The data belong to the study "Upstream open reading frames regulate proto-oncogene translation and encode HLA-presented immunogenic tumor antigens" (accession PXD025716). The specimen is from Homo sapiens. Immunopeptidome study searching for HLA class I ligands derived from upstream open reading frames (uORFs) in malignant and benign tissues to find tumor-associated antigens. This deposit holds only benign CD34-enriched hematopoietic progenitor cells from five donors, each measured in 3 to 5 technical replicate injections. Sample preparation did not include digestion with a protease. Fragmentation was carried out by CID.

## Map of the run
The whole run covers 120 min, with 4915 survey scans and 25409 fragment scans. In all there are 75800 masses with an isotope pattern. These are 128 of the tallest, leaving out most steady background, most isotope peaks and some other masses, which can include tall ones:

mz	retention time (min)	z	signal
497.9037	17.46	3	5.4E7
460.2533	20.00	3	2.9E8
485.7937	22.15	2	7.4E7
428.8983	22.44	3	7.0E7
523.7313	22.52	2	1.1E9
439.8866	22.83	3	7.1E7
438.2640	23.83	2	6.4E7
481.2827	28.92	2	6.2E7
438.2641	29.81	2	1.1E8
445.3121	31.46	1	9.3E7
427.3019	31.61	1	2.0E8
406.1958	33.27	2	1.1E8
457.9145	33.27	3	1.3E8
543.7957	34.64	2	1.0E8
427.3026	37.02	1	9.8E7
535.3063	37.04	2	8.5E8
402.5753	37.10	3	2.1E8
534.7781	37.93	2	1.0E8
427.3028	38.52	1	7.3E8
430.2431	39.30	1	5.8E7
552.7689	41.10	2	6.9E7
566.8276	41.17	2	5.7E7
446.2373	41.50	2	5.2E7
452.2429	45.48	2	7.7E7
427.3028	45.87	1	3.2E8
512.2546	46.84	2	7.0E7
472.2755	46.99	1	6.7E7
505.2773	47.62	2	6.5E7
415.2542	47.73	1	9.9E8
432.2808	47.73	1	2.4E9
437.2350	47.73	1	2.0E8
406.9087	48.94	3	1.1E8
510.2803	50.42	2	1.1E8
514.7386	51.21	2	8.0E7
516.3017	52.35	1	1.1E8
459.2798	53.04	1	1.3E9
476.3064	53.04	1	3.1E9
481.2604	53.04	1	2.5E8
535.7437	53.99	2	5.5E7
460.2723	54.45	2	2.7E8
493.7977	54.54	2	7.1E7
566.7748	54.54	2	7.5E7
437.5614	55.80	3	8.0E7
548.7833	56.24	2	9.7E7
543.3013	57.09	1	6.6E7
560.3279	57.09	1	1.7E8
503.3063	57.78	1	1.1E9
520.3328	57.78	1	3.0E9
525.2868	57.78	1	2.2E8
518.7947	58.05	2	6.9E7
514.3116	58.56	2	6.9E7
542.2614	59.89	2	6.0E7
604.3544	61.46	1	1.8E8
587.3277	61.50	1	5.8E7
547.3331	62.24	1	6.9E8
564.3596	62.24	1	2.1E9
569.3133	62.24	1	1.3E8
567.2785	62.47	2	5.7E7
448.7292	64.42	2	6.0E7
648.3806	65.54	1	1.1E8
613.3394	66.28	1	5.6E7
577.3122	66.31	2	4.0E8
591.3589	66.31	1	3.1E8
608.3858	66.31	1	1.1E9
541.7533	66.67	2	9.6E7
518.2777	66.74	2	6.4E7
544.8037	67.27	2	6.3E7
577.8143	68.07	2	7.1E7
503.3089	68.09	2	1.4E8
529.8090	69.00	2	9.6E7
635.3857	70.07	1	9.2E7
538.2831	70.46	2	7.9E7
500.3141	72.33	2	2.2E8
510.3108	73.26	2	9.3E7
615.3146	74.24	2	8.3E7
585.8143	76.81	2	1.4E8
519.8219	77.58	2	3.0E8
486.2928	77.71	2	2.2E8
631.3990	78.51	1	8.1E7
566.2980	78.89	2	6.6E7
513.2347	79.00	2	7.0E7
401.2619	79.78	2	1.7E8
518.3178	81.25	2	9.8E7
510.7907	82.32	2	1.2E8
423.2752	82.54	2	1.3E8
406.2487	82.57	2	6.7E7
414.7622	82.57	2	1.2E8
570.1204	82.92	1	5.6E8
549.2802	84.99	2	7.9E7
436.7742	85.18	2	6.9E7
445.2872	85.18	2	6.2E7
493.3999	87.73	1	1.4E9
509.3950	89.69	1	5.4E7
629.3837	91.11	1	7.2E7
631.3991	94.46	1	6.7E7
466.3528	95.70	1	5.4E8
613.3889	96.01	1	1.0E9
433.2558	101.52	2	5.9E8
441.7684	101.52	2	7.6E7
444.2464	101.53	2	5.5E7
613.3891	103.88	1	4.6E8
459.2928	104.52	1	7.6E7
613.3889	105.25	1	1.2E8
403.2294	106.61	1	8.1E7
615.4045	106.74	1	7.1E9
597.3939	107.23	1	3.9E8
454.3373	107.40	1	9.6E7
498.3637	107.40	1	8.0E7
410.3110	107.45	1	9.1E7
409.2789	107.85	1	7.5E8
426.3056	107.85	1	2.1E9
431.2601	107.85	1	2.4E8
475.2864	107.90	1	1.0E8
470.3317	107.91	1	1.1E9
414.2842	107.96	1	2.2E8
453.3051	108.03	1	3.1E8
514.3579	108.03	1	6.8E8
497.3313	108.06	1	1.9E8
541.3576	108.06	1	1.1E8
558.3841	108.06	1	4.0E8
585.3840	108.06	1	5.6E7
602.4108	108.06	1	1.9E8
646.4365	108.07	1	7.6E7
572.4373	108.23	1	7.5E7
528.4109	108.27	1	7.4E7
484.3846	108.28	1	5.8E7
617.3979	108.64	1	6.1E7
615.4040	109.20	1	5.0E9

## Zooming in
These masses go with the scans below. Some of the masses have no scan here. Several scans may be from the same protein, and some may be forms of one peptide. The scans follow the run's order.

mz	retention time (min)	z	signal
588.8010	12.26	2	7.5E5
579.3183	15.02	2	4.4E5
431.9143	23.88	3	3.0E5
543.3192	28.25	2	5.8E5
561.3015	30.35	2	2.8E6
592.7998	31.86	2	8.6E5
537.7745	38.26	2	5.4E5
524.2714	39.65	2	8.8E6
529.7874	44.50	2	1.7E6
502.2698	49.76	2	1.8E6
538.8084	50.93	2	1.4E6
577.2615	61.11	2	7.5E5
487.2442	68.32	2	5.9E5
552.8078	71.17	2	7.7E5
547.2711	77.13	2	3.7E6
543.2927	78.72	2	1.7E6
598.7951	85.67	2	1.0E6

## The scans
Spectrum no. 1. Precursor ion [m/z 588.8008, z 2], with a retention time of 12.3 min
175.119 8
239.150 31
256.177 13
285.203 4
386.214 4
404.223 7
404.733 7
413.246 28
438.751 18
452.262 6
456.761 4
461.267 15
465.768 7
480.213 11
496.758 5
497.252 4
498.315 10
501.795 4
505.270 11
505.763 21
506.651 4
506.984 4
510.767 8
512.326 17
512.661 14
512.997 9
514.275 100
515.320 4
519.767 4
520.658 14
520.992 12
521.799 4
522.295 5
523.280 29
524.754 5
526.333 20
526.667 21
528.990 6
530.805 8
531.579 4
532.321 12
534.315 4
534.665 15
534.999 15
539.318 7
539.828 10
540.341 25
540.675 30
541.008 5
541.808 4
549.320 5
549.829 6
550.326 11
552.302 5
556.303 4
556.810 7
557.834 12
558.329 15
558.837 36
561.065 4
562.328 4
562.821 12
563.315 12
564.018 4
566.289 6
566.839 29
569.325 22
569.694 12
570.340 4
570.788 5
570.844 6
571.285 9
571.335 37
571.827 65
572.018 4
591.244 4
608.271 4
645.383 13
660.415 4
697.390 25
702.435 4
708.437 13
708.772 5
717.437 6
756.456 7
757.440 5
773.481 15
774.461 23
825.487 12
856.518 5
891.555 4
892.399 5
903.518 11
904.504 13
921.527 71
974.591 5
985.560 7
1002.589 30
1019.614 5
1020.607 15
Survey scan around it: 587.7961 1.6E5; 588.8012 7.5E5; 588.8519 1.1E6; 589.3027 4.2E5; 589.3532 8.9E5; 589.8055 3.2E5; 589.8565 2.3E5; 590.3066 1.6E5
Candidate: KRFHQKSDM (confidence 0.99)
From: Zinc finger protein Gfi-1 (GFI1, Q99684) (or a close relative)
Fragment matches: 285.203 (b(2)) | 404.733 (b(6)-17^2) | 413.246 (b(6)^2) | 456.761 (b(7)^2) | 480.213 (y(4)) | 505.270 (b(8)-18^2) | 505.763 (b(8)-17^2) | 514.275 (b(8)^2) | 524.754 (y(8)^2) | 552.302 (b(4)-17) | 569.325 (b(4)) | 591.244 (y(5)-17) | 608.271 (y(5)) | 697.390 (b(5)) | 825.487 (b(6)) | 892.399 (y(7))
Probable co-eluting peptide: VRFGGKKTQR [z=2] - 175.119 (y(1)) | 256.177 (b(2)) | 404.223 (y(3)) | 532.321 (y(4)) | 645.383 (b(6)) | 660.415 (y(5)) | 717.437 (y(6)) | 773.481 (b(7)) | 774.461 (y(7)) | 921.527 (y(8)) | 1002.589 (b(9))

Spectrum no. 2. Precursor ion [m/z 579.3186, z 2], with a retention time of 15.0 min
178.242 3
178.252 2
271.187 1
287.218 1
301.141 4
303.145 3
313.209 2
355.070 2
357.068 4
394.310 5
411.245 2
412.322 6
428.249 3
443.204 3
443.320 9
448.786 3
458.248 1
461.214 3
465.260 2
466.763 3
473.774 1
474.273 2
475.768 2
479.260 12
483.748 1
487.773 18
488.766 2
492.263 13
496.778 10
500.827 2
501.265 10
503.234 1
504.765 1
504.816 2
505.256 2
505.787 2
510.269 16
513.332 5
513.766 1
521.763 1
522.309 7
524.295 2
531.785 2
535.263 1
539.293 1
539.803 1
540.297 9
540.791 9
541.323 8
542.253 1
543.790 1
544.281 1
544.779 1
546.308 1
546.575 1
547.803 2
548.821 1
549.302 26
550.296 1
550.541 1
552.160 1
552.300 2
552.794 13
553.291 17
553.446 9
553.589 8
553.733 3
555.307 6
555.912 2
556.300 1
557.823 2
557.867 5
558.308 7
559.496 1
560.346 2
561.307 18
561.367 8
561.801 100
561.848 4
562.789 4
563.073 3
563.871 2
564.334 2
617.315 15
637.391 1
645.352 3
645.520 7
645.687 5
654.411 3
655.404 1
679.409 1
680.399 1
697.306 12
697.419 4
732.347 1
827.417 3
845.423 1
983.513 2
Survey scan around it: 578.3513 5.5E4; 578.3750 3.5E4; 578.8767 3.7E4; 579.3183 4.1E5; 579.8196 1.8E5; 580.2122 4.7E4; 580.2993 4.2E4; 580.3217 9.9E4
Candidate: RRLDRSAHF (confidence 0.99)
From: UDP-N-acetylglucosamine--peptide N-acetylglucosaminyltransferase 110 kDa subunit (OGT, O15294)
Fragment matches: 303.145 (y(2)) | 313.209 (b(2)) | 428.249 (b(7)^2) | 443.204 (y(4)-18) | 461.214 (y(4)) | 487.773 (b(8)-18^2) | 492.263 (y(8)-18^2) | 496.778 (b(8)^2) | 501.265 (y(8)^2) | 524.295 (b(4)-17) | 541.323 (b(4)) | 617.315 (y(5)) | 679.409 (b(5)-18) | 680.399 (b(5)-17) | 697.419 (b(5)) | 732.347 (y(6)) | 827.417 (y(7)-18) | 845.423 (y(7)) | 983.513 (y(8)-18)

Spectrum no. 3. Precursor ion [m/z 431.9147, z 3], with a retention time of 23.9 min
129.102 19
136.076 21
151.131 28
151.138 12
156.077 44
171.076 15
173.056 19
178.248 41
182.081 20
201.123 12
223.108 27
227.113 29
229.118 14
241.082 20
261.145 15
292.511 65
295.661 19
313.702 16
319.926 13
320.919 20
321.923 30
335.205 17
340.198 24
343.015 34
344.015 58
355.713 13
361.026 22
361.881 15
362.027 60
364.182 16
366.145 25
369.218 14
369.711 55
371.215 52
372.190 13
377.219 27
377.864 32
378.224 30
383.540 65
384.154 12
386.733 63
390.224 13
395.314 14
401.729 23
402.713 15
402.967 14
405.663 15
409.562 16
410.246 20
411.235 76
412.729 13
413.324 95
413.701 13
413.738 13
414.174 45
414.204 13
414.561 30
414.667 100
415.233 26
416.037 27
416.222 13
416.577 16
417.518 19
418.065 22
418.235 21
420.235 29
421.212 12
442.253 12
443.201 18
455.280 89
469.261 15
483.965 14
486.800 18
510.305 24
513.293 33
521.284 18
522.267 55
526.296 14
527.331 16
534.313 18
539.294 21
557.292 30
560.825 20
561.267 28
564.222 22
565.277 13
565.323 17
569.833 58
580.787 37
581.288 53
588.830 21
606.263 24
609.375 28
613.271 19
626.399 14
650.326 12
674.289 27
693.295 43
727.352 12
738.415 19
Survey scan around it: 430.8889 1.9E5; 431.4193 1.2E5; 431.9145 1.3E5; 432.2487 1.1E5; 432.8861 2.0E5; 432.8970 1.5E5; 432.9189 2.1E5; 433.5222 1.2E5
Candidate: KRIEVEQALAH (confidence 0.99)
From: Mitogen-activated protein kinase 1 (MAPK1, P28482)
Fragment matches: 156.077 (y(1)) | 227.113 (y(2)) | 313.702 (b(5)^2) | 340.198 (y(3)) | 369.218 (b(6)-18^2) | 369.711 (b(6)-17^2) | 378.224 (b(6)^2) | 411.235 (y(4)) | 442.253 (b(7)^2) | 469.261 (b(8)-17^2) | 510.305 (b(4)-17) | 522.267 (y(5)-17) | 527.331 (b(4)) | 534.313 (b(9)^2) | 539.294 (y(5)) | 560.825 (b(10)-18^2) | 569.833 (b(10)^2) | 609.375 (b(5)-17) | 626.399 (b(5)) | 650.326 (y(6)-18) | 738.415 (b(6)-17)

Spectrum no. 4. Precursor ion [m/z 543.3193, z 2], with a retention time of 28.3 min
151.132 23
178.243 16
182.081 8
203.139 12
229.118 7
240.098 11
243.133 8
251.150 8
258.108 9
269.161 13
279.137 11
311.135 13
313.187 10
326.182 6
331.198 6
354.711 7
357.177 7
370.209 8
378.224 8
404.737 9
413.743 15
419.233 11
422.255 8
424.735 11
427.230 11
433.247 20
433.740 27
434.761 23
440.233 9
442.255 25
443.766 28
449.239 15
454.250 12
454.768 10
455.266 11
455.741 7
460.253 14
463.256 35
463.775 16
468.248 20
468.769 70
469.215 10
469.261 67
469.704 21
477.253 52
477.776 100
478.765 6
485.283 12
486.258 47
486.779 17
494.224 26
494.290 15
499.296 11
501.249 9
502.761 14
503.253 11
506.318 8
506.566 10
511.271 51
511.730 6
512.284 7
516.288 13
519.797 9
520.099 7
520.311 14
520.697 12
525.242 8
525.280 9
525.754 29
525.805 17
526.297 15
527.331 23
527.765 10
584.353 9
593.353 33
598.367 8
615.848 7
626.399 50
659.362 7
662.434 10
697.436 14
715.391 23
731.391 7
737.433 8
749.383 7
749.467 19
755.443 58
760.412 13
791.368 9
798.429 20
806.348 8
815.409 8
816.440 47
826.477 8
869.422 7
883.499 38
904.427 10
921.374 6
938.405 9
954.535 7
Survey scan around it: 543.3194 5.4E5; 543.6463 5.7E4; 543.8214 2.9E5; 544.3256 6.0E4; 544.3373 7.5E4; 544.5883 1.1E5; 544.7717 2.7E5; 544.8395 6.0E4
Against scan 3, this peptide measures about 208.10 Da lighter. The peaks in common include scan 3's b(4), b(5), b(6)^2 and b(7)^2. Shifted by that mass: that scan's y(4) to 203.139 (y(2) here), y(5) to 331.198 (y(3) here).
Candidate: KRIEVEQAL (confidence 0.99)
From: Mitogen-activated protein kinase 1 (MAPK1, P28482)
Fragment matches: 203.139 (y(2)) | 313.187 (y(3)-18) | 331.198 (y(3)) | 357.177 (int. VEQ) | 378.224 (b(6)^2) | 433.247 (b(7)-18^2) | 433.740 (b(7)-17^2) | 442.255 (b(7)^2) | 468.769 (b(8)-18^2) | 469.261 (b(8)-17^2) | 477.776 (b(8)^2) | 527.331 (b(4)) | 626.399 (b(5)) | 737.433 (b(6)-18) | 755.443 (b(6)) | 883.499 (b(7)) | 954.535 (b(8))

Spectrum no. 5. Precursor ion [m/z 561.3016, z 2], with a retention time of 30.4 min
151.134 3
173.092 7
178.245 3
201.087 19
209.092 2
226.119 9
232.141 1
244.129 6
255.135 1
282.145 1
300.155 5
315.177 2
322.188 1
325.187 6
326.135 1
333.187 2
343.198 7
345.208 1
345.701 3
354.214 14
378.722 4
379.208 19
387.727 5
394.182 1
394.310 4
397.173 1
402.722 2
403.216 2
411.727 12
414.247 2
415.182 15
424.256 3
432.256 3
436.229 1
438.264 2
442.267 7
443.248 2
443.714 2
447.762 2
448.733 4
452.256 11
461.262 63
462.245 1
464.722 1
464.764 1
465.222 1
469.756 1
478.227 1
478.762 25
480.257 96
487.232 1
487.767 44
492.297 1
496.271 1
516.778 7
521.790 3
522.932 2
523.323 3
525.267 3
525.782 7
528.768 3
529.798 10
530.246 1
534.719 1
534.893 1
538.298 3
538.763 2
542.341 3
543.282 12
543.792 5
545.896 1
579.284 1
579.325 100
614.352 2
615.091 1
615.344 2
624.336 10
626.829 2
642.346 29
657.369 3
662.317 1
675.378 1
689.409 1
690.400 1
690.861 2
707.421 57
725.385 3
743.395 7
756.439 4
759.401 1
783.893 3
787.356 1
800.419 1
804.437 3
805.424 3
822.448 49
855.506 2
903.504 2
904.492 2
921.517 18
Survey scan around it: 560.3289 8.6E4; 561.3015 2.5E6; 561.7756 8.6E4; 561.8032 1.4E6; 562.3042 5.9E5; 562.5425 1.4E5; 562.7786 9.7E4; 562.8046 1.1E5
Candidate: AEVDKVTGRF (confidence 0.99)
From: Small ribosomal subunit protein eS21 (RPS21, P63220)
Fragment matches: 173.092 (a(2)) | 201.087 (b(2)) | 244.129 (int. DK) | 282.145 (b(3)-18) | 300.155 (b(3)) | 315.177 (int. TGR) | 322.188 (y(2)) | 343.198 (int. VDK) | 345.208 (y(6)-18^2) | 345.701 (y(6)-17^2) | 354.214 (y(6)^2) | 379.208 (y(3)) | 397.173 (b(4)-18) | 402.722 (y(7)-18^2) | 403.216 (y(7)-17^2) | 411.727 (y(7)^2) | 414.247 (int. VTGR) | 415.182 (b(4)) | 442.267 (int. VDKV) | 452.256 (y(8)-18^2) | 461.262 (y(8)^2) | 462.245 (y(4)-18) | 469.756 (b(9)-18^2) | 478.762 (b(9)^2) | 480.257 (y(4)) | 516.778 (y(9)-18^2) | 525.267 (b(5)-18) | 525.782 (y(9)^2) | 543.282 (b(5)) | 579.325 (y(5)) | 614.352 (a(6)) | 624.336 (b(6)-18) | 642.346 (b(6)) | 689.409 (y(6)-18) | 690.400 (y(6)-17) | 707.421 (y(6)) | 725.385 (b(7)-18) | 743.395 (b(7)) | 800.419 (b(8)) | 804.437 (y(7)-18) | 805.424 (y(7)-17) | 822.448 (y(7)) | 903.504 (y(8)-18) | 904.492 (y(8)-17) | 921.517 (y(8))

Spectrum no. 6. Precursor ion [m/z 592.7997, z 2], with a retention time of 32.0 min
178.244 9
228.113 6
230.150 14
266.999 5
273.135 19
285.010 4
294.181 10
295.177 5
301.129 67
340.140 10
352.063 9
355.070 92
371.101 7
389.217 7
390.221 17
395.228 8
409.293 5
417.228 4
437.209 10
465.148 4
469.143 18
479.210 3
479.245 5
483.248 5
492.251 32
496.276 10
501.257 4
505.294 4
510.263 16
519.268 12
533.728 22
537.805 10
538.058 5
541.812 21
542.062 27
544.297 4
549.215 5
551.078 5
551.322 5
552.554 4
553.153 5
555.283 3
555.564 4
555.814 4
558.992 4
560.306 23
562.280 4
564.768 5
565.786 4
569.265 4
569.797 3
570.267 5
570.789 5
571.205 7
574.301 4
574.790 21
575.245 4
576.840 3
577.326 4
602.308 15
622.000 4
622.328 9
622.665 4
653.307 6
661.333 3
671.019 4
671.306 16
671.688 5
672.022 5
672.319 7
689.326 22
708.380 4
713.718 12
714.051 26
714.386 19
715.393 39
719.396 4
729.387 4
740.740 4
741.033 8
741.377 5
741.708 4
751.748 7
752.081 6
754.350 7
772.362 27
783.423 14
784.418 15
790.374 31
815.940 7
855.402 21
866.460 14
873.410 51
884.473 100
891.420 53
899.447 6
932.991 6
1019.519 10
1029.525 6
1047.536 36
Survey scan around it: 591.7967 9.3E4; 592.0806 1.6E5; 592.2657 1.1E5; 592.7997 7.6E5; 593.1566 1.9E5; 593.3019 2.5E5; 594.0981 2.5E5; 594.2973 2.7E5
Candidate: HYTSSITTKF (confidence 0.99)
From: Calcium-independent phospholipase A2-gamma (PNPLA8, Q9NP80)
Fragment matches: 230.150 (int. TK) | 273.135 (a(2)) | 294.181 (y(2)) | 301.129 (b(2)) | 395.228 (y(3)) | 437.209 (b(8)-18^2) | 479.245 (y(4)-17) | 496.276 (y(4)) | 501.257 (b(9)-18^2) | 510.263 (b(9)^2) | 661.333 (a(6)) | 689.326 (b(6)) | 772.362 (b(7)-18) | 783.423 (y(7)) | 790.374 (b(7)) | 866.460 (y(8)-18) | 873.410 (b(8)-18) | 884.473 (y(8)) | 891.420 (b(8)) | 1019.519 (b(9)) | 1029.525 (y(9)-18) | 1047.536 (y(9))

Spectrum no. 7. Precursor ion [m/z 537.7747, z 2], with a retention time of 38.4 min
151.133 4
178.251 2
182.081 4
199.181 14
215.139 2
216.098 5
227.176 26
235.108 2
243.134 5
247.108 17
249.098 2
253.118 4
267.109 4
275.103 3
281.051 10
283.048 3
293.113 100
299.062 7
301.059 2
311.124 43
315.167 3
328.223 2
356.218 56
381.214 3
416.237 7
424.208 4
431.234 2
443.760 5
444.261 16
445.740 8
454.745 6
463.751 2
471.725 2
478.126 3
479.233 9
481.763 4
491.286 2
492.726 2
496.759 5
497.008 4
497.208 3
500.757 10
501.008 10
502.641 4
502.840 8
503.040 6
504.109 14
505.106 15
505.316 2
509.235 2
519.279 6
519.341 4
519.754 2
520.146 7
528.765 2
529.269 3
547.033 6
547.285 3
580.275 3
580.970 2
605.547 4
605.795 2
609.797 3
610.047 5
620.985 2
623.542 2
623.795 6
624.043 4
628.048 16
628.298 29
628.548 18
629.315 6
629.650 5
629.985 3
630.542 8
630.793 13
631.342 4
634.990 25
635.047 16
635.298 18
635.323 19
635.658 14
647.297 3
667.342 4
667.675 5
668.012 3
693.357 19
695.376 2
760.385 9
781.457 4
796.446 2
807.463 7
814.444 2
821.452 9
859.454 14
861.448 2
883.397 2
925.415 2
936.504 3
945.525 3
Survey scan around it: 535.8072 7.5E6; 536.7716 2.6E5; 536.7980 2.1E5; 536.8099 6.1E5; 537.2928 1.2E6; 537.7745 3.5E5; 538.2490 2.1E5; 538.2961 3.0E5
Candidate: SQVEDLERV (confidence 0.90)
From: Kinesin-like protein KIF22 (KIF22, Q14807)
Fragment matches: 216.098 (b(2)) | 315.167 (b(3)) | 479.233 (b(8)^2) | 528.765 (precursor-18^2) | 529.269 (precursor-18^2+i) | 631.342 (y(5)) | 760.385 (y(6)) | 859.454 (y(7))

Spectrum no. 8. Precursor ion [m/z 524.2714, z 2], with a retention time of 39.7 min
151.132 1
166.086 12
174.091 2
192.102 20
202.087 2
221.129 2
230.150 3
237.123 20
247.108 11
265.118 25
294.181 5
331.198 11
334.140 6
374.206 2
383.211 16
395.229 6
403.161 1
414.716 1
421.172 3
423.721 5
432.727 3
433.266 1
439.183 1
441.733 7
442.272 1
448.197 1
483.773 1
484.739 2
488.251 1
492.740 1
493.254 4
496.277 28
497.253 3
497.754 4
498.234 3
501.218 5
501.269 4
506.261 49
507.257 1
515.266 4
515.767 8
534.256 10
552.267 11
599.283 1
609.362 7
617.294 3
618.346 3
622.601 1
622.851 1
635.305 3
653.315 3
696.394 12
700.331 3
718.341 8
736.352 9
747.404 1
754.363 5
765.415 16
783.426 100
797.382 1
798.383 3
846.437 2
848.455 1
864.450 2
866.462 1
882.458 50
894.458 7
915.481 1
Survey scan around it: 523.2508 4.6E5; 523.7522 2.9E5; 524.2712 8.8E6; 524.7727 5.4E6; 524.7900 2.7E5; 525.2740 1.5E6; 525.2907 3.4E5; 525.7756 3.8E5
Compared with scan 6, this peptide measures about 137.06 Da lighter. Recurring here: that scan's y(2), y(3), y(4) and y(7). Moved by the same mass, divided by the ion's charge: that scan's b(6) to 552.267 (b(5) here), b(7) to 653.315 (b(6) here), b(8) to 754.363 (b(7) here), b(9) to 882.458 (b(8) here), b(9)^2 to 441.733 (b(8)^2 here).
Candidate: YTSSITTKF (confidence 0.99)
From: Calcium-independent phospholipase A2-gamma (PNPLA8, Q9NP80)
Fragment matches: 166.086 (y(1)) | 230.150 (int. TK) | 237.123 (a(2)) | 247.108 (b(2)-18) | 265.118 (b(2)) | 294.181 (y(2)) | 331.198 (int. TTK) | 334.140 (b(3)-18) | 383.211 (y(7)-18^2) | 395.229 (y(3)) | 421.172 (b(4)-18) | 432.727 (b(8)-18^2) | 439.183 (b(4)) | 441.733 (b(8)^2) | 496.277 (y(4)) | 515.266 (precursor-18^2) | 534.256 (b(5)-18) | 552.267 (b(5)) | 609.362 (y(5)) | 635.305 (b(6)-18) | 653.315 (b(6)) | 696.394 (y(6)) | 736.352 (b(7)-18) | 754.363 (b(7)) | 765.415 (y(7)-18) | 783.426 (y(7)) | 864.450 (b(8)-18) | 866.462 (y(8)-18) | 882.458 (b(8))

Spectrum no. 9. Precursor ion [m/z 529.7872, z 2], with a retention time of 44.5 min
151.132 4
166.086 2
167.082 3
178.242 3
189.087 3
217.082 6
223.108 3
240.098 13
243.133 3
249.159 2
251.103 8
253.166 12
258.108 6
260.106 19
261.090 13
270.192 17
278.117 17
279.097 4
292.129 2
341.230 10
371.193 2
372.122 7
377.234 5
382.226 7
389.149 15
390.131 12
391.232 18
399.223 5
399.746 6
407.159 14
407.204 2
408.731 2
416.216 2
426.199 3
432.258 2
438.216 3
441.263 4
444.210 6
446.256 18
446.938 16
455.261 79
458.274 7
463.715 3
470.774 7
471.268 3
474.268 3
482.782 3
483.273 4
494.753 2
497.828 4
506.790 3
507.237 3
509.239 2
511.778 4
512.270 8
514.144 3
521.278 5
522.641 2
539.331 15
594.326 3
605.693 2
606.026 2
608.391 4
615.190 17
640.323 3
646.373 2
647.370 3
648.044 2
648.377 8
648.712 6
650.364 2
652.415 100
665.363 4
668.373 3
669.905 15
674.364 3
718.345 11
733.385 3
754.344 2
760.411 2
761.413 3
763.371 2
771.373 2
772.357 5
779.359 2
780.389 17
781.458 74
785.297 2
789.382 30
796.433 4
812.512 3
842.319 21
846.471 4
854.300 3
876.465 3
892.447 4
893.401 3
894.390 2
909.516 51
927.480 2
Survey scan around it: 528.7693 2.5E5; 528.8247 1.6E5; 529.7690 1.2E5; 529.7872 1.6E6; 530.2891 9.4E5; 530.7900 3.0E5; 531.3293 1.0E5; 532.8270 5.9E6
Candidate: IRAPTIEQM (confidence 0.99)
From: Mitogen-activated protein kinase 1 (MAPK1, P28482)
Fragment matches: 240.098 (int. EQ-18) | 243.133 (int. IE) | 253.166 (b(2)-17) | 258.108 (int. EQ) | 260.106 (y(2)-18) | 261.090 (y(2)-17) | 270.192 (b(2)) | 278.117 (y(2)) | 341.230 (b(3)) | 371.193 (int. IEQ) | 382.226 (b(7)-18^2) | 389.149 (y(3)-18) | 390.131 (y(3)-17) | 391.232 (b(7)^2) | 407.159 (y(3)) | 446.256 (b(8)-18^2) | 455.261 (b(8)^2) | 521.278 (precursor-17^2) | 539.331 (b(5)) | 652.415 (b(6)) | 718.345 (y(6)) | 771.373 (y(7)-18) | 772.357 (y(7)-17) | 781.458 (b(7)) | 789.382 (y(7)) | 909.516 (b(8)) | 927.480 (y(8)-18)

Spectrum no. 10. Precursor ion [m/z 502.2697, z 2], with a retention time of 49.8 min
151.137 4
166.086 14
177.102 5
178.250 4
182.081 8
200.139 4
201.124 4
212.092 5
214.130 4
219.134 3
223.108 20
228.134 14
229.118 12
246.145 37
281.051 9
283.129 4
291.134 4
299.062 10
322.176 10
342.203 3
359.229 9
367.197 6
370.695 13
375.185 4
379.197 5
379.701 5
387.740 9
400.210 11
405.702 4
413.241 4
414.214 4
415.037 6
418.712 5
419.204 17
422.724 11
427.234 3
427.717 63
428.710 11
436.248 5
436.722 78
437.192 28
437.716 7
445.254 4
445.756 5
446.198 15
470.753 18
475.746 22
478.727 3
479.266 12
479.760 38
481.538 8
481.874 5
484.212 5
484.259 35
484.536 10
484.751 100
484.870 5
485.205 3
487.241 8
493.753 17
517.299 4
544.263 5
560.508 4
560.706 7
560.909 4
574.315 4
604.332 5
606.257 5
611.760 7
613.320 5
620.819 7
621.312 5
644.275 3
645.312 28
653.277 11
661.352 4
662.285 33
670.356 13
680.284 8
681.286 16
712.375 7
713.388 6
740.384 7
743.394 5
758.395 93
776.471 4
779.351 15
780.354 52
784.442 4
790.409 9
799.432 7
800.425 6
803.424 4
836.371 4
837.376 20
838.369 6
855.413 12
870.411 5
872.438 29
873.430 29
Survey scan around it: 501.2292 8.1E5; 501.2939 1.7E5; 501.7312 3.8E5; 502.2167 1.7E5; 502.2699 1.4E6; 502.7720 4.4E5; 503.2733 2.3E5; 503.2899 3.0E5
Candidate: GRWSGTLNL (confidence 0.99)
From: Tyrosine--tRNA ligase, mitochondrial (YARS2, Q9Y2Z4)
Fragment matches: 214.130 (b(2)) | 228.134 (y(2)-18) | 229.118 (y(2)-17) | 246.145 (y(2)) | 342.203 (y(3)-17) | 359.229 (y(3)) | 370.695 (b(7)-18^2) | 379.701 (b(7)^2) | 400.210 (b(3)) | 427.717 (b(8)-18^2) | 436.722 (b(8)^2) | 487.241 (b(4)) | 493.753 (precursor-17^2) | 517.299 (y(5)) | 544.263 (b(5)) | 604.332 (y(6)) | 645.312 (b(6)) | 740.384 (b(7)-18) | 758.395 (b(7)) | 790.409 (y(7)) | 855.413 (b(8)-17) | 872.438 (b(8))

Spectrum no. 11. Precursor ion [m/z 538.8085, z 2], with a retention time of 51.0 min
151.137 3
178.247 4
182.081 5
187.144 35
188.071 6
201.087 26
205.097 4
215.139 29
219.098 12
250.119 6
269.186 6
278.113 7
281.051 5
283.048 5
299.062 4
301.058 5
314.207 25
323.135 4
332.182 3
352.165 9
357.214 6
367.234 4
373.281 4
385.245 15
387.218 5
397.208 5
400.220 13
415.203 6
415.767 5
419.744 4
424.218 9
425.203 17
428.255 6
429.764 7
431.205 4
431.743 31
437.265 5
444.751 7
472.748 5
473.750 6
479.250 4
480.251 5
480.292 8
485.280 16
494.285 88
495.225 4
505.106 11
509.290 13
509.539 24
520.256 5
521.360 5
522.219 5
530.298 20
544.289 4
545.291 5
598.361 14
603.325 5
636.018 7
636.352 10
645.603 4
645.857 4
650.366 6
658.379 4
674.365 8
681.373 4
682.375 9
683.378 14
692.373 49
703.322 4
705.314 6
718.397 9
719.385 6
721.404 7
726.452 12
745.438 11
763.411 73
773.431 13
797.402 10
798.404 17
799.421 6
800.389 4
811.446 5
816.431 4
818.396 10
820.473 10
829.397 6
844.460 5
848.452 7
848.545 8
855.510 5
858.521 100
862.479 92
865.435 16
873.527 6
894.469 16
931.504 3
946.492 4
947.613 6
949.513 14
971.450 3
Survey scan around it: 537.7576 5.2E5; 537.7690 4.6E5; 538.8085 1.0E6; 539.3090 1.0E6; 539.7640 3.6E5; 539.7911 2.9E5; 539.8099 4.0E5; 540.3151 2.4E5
Candidate: TLVAGRFIEA (confidence 0.99)
From: ATPase family AAA domain-containing protein 3A (ATAD3A, Q9NVI7)
Fragment matches: 187.144 (a(2)) | 201.087 (y(2)-18) | 215.139 (b(2)) | 219.098 (y(2)) | 314.207 (b(3)) | 332.182 (y(3)) | 367.234 (b(4)-18) | 385.245 (b(4)) | 429.764 (b(8)^2) | 431.743 (y(8)^2) | 479.250 (y(4)) | 485.280 (b(9)-18^2) | 494.285 (b(9)^2) | 530.298 (precursor-17^2) | 674.365 (y(6)-18) | 692.373 (y(6)) | 745.438 (b(7)) | 763.411 (y(7)) | 844.460 (y(8)-18) | 858.521 (b(8)) | 862.479 (y(8))

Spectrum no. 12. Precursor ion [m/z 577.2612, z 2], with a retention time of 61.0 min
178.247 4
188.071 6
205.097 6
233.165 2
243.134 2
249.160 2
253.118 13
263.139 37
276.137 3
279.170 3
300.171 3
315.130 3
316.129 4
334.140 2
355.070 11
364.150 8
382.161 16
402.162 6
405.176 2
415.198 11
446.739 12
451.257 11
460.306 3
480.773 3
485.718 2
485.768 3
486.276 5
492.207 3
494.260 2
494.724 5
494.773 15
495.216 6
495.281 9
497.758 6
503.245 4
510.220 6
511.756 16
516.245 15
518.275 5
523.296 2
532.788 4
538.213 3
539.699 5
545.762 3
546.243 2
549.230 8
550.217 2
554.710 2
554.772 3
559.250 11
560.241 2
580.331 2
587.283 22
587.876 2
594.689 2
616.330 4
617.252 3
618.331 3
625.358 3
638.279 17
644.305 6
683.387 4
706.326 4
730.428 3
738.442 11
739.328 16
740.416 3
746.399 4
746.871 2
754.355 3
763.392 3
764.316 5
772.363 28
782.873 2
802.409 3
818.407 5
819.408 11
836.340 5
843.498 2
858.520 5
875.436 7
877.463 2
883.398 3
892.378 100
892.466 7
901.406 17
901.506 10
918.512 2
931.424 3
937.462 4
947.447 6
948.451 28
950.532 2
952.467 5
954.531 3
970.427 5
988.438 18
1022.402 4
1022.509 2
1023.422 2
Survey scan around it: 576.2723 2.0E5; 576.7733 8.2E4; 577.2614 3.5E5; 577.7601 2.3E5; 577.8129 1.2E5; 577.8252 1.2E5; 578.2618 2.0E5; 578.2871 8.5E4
Candidate: IWDTAGQESF (confidence 0.99)
From: Ras-related protein Rab-2A (RAB2A, P61019) (or a close relative)
Fragment matches: 253.118 (y(2)) | 300.171 (b(2)) | 315.130 (int. GQE) | 364.150 (y(3)-18) | 382.161 (y(3)) | 402.162 (int. GQES) | 415.198 (b(3)) | 492.207 (y(4)-18) | 510.220 (y(4)) | 516.245 (b(4)) | 549.230 (y(5)-18) | 550.217 (y(5)-17) | 587.283 (b(5)) | 638.279 (y(6)) | 644.305 (b(6)) | 739.328 (y(7)) | 754.355 (b(7)-18) | 772.363 (b(7)) | 836.340 (y(8)-18) | 883.398 (b(8)-18) | 901.406 (b(8)) | 970.427 (b(9)-18) | 988.438 (b(9))

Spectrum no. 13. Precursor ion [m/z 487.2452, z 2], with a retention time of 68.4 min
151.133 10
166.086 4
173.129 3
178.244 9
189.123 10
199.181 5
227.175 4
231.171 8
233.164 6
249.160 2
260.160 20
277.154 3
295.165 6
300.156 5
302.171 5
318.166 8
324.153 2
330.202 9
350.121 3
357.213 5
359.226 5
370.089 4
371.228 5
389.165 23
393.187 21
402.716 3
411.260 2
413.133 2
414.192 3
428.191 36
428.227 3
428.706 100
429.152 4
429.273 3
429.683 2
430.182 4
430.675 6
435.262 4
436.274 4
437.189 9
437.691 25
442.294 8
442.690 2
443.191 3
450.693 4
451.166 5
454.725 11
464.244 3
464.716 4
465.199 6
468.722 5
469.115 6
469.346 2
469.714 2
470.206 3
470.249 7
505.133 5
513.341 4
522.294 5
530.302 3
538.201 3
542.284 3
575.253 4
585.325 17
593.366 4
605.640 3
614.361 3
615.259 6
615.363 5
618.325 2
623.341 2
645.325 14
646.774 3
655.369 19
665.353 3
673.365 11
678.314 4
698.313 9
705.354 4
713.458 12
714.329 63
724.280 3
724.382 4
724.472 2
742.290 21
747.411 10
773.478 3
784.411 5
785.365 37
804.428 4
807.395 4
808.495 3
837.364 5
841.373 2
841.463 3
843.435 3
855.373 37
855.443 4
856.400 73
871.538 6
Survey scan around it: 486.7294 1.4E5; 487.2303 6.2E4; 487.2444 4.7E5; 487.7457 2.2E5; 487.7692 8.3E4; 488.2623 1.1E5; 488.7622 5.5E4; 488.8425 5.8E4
Candidate: WMAPEVAAV (confidence 0.99)
From: Mitogen-activated protein kinase kinase kinase kinase 1 (MAP4K1, Q92918) (or a close relative)
Fragment matches: 189.123 (y(2)) | 260.160 (y(3)) | 300.156 (int. EVA) | 359.226 (y(4)) | 389.165 (b(3)) | 585.325 (y(6)) | 615.259 (b(5)) | 714.329 (b(6)) | 785.365 (b(7)) | 856.400 (b(8))

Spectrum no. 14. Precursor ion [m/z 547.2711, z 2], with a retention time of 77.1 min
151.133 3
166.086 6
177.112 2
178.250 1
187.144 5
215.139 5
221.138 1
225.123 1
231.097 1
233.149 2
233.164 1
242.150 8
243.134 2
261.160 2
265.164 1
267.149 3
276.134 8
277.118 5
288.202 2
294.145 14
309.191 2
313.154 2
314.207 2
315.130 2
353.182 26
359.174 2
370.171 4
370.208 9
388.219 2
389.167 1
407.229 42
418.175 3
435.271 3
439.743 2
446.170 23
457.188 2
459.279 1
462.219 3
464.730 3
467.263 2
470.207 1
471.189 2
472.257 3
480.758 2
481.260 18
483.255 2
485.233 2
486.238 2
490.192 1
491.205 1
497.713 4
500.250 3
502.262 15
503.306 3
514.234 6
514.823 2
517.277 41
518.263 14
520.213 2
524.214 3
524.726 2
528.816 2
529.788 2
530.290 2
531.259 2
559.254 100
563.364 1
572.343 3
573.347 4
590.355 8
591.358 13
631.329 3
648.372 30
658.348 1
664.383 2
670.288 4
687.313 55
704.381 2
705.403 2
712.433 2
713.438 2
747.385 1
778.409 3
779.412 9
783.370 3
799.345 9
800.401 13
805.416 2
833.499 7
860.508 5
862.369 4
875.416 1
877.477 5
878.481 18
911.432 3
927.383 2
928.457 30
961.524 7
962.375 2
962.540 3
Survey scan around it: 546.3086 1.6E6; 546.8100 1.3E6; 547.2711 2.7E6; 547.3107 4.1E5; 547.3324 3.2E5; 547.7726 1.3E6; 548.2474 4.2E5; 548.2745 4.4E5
Candidate: AENMIQLQF (confidence 0.99)
From: Interferon-induced GTP-binding protein Mx2 (MX2, P20592)
Fragment matches: 166.086 (y(1)) | 242.150 (int. IQ) | 276.134 (y(2)-18) | 277.118 (y(2)-17) | 294.145 (y(2)) | 315.130 (b(3)) | 359.174 (int. NMI) | 370.208 (int. QLQ) | 407.229 (y(3)) | 418.175 (a(4)) | 446.170 (b(4)) | 517.277 (y(4)-18) | 518.263 (y(4)-17) | 531.259 (a(5)) | 559.254 (b(5)) | 648.372 (y(5)) | 670.288 (b(6)-17) | 687.313 (b(6)) | 779.412 (y(6)) | 783.370 (b(7)-17) | 800.401 (b(7)) | 911.432 (b(8)-17) | 928.457 (b(8))
Probable co-eluting peptide: TLVDEVFRI [z=2] - 215.139 (b(2)) | 288.202 (y(2)) | 314.207 (b(3)) | 435.271 (y(3)) | 778.409 (y(6)) | 877.477 (y(7))

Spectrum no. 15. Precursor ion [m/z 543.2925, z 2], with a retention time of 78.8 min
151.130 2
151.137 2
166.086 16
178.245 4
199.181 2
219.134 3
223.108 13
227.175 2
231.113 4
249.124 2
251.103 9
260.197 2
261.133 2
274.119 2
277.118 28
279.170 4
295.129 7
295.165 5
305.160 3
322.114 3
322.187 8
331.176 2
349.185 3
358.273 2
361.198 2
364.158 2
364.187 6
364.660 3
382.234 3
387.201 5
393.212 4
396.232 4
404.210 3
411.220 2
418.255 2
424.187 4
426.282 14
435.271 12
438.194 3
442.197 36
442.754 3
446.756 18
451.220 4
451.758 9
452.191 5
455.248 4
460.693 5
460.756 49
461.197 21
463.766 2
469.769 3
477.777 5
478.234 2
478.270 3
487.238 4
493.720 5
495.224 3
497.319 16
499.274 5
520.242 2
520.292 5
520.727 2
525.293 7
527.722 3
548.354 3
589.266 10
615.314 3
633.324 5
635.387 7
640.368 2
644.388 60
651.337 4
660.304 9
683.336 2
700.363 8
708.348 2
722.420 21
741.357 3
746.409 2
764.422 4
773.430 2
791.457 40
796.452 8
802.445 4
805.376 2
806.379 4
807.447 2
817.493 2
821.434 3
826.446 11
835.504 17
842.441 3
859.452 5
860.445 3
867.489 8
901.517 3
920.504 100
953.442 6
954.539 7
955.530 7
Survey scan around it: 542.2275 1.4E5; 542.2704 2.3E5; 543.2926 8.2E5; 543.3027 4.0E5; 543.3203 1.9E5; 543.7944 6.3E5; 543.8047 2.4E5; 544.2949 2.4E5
Candidate: GRIVAFFEF (confidence 0.99)
From: Apoptosis regulator Bcl-2 (BCL2, P10415)
Fragment matches: 166.086 (y(1)) | 277.118 (y(2)-18) | 295.129 (y(2)) | 396.232 (b(7)^2) | 424.187 (y(3)-18) | 426.282 (b(4)) | 442.197 (y(3)) | 460.756 (b(8)^2) | 495.224 (int. AFFE) | 497.319 (b(5)) | 589.266 (y(4)) | 644.388 (b(6)) | 660.304 (y(5)) | 741.357 (y(6)-18) | 791.457 (b(7)) | 920.504 (b(8))
Probable co-eluting peptide: SYLSSILRF [z=2] - 251.103 (b(2)) | 322.187 (y(2)) | 364.187 (b(3)) | 435.271 (y(3)) | 451.220 (b(4)) | 548.354 (y(4)) | 635.387 (y(5)) | 651.337 (b(6)) | 722.420 (y(6)) | 764.422 (b(7)) | 835.504 (y(7))

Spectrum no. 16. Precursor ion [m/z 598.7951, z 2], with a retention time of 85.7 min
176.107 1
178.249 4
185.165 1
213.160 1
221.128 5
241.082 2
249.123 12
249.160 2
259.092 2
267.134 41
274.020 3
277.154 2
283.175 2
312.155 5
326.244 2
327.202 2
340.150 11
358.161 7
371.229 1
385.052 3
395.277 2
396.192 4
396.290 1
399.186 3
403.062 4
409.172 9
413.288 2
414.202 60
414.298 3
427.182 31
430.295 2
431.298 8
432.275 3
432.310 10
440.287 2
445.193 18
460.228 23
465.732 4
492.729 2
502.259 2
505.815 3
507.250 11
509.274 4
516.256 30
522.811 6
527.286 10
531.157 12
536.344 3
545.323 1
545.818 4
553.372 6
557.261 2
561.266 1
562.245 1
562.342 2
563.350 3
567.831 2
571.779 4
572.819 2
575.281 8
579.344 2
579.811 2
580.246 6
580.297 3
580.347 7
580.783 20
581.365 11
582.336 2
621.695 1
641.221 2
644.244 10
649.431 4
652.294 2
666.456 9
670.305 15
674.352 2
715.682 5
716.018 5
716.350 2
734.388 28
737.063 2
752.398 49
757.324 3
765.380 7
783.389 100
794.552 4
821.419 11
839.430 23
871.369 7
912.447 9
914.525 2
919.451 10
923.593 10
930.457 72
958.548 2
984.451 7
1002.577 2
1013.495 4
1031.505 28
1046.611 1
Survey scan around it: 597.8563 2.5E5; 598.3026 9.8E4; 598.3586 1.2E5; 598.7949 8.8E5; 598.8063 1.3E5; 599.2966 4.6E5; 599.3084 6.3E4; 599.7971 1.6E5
Candidate: EEVSPQLFTF (confidence 0.99)
From: Kinesin-like protein KIF2A (KIF2A, O00139)
Fragment matches: 241.082 (b(2)-18) | 249.123 (y(2)-18) | 259.092 (b(2)) | 267.134 (y(2)) | 340.150 (b(3)-18) | 358.161 (b(3)) | 396.192 (y(3)-18) | 414.202 (y(3)) | 427.182 (b(4)-18) | 445.193 (b(4)) | 509.274 (y(4)-18) | 527.286 (y(4)) | 652.294 (b(6)-18) | 670.305 (b(6)) | 734.388 (y(6)-18) | 752.398 (y(6)) | 765.380 (b(7)-18) | 783.389 (b(7)) | 821.419 (y(7)-18) | 839.430 (y(7)) | 912.447 (b(8)-18) | 930.457 (b(8)) | 1013.495 (b(9)-18) | 1031.505 (b(9))

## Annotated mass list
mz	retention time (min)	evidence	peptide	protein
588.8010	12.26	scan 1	KRFHQKSDM	GFI1 (or a close relative)
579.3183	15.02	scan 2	RRLDRSAHF	OGT
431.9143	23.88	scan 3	KRIEVEQALAH	MAPK1
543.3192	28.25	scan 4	KRIEVEQAL	MAPK1
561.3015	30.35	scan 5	AEVDKVTGRF	RPS21
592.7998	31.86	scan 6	HYTSSITTKF	PNPLA8
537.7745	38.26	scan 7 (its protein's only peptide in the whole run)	SQVEDLERV	KIF22 (rests on one peptide)
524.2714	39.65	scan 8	YTSSITTKF	PNPLA8
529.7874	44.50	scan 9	IRAPTIEQM	MAPK1
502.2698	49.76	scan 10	GRWSGTLNL	YARS2
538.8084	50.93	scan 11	TLVAGRFIEA	ATAD3A
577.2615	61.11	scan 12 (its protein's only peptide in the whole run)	IWDTAGQESF	RAB2A (or a close relative) (rests on one peptide)
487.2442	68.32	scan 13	WMAPEVAAV	MAP4K1 (or a close relative)
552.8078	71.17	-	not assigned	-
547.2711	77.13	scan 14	AENMIQLQF	MX2
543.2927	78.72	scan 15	GRIVAFFEF	BCL2
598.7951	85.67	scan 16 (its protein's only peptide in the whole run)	EEVSPQLFTF	KIF2A (rests on one peptide)

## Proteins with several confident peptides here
- Scans 3, 4 and 9: 3 peptides of Mitogen-activated protein kinase 1 (MAPK1, P28482). These scans cover residues 90-98 and 300-310 of its 360 residues.
- Scans 6 and 8: 2 peptides of Calcium-independent phospholipase A2-gamma (PNPLA8, Q9NP80). These scans cover residues 191-200 of its 782 residues.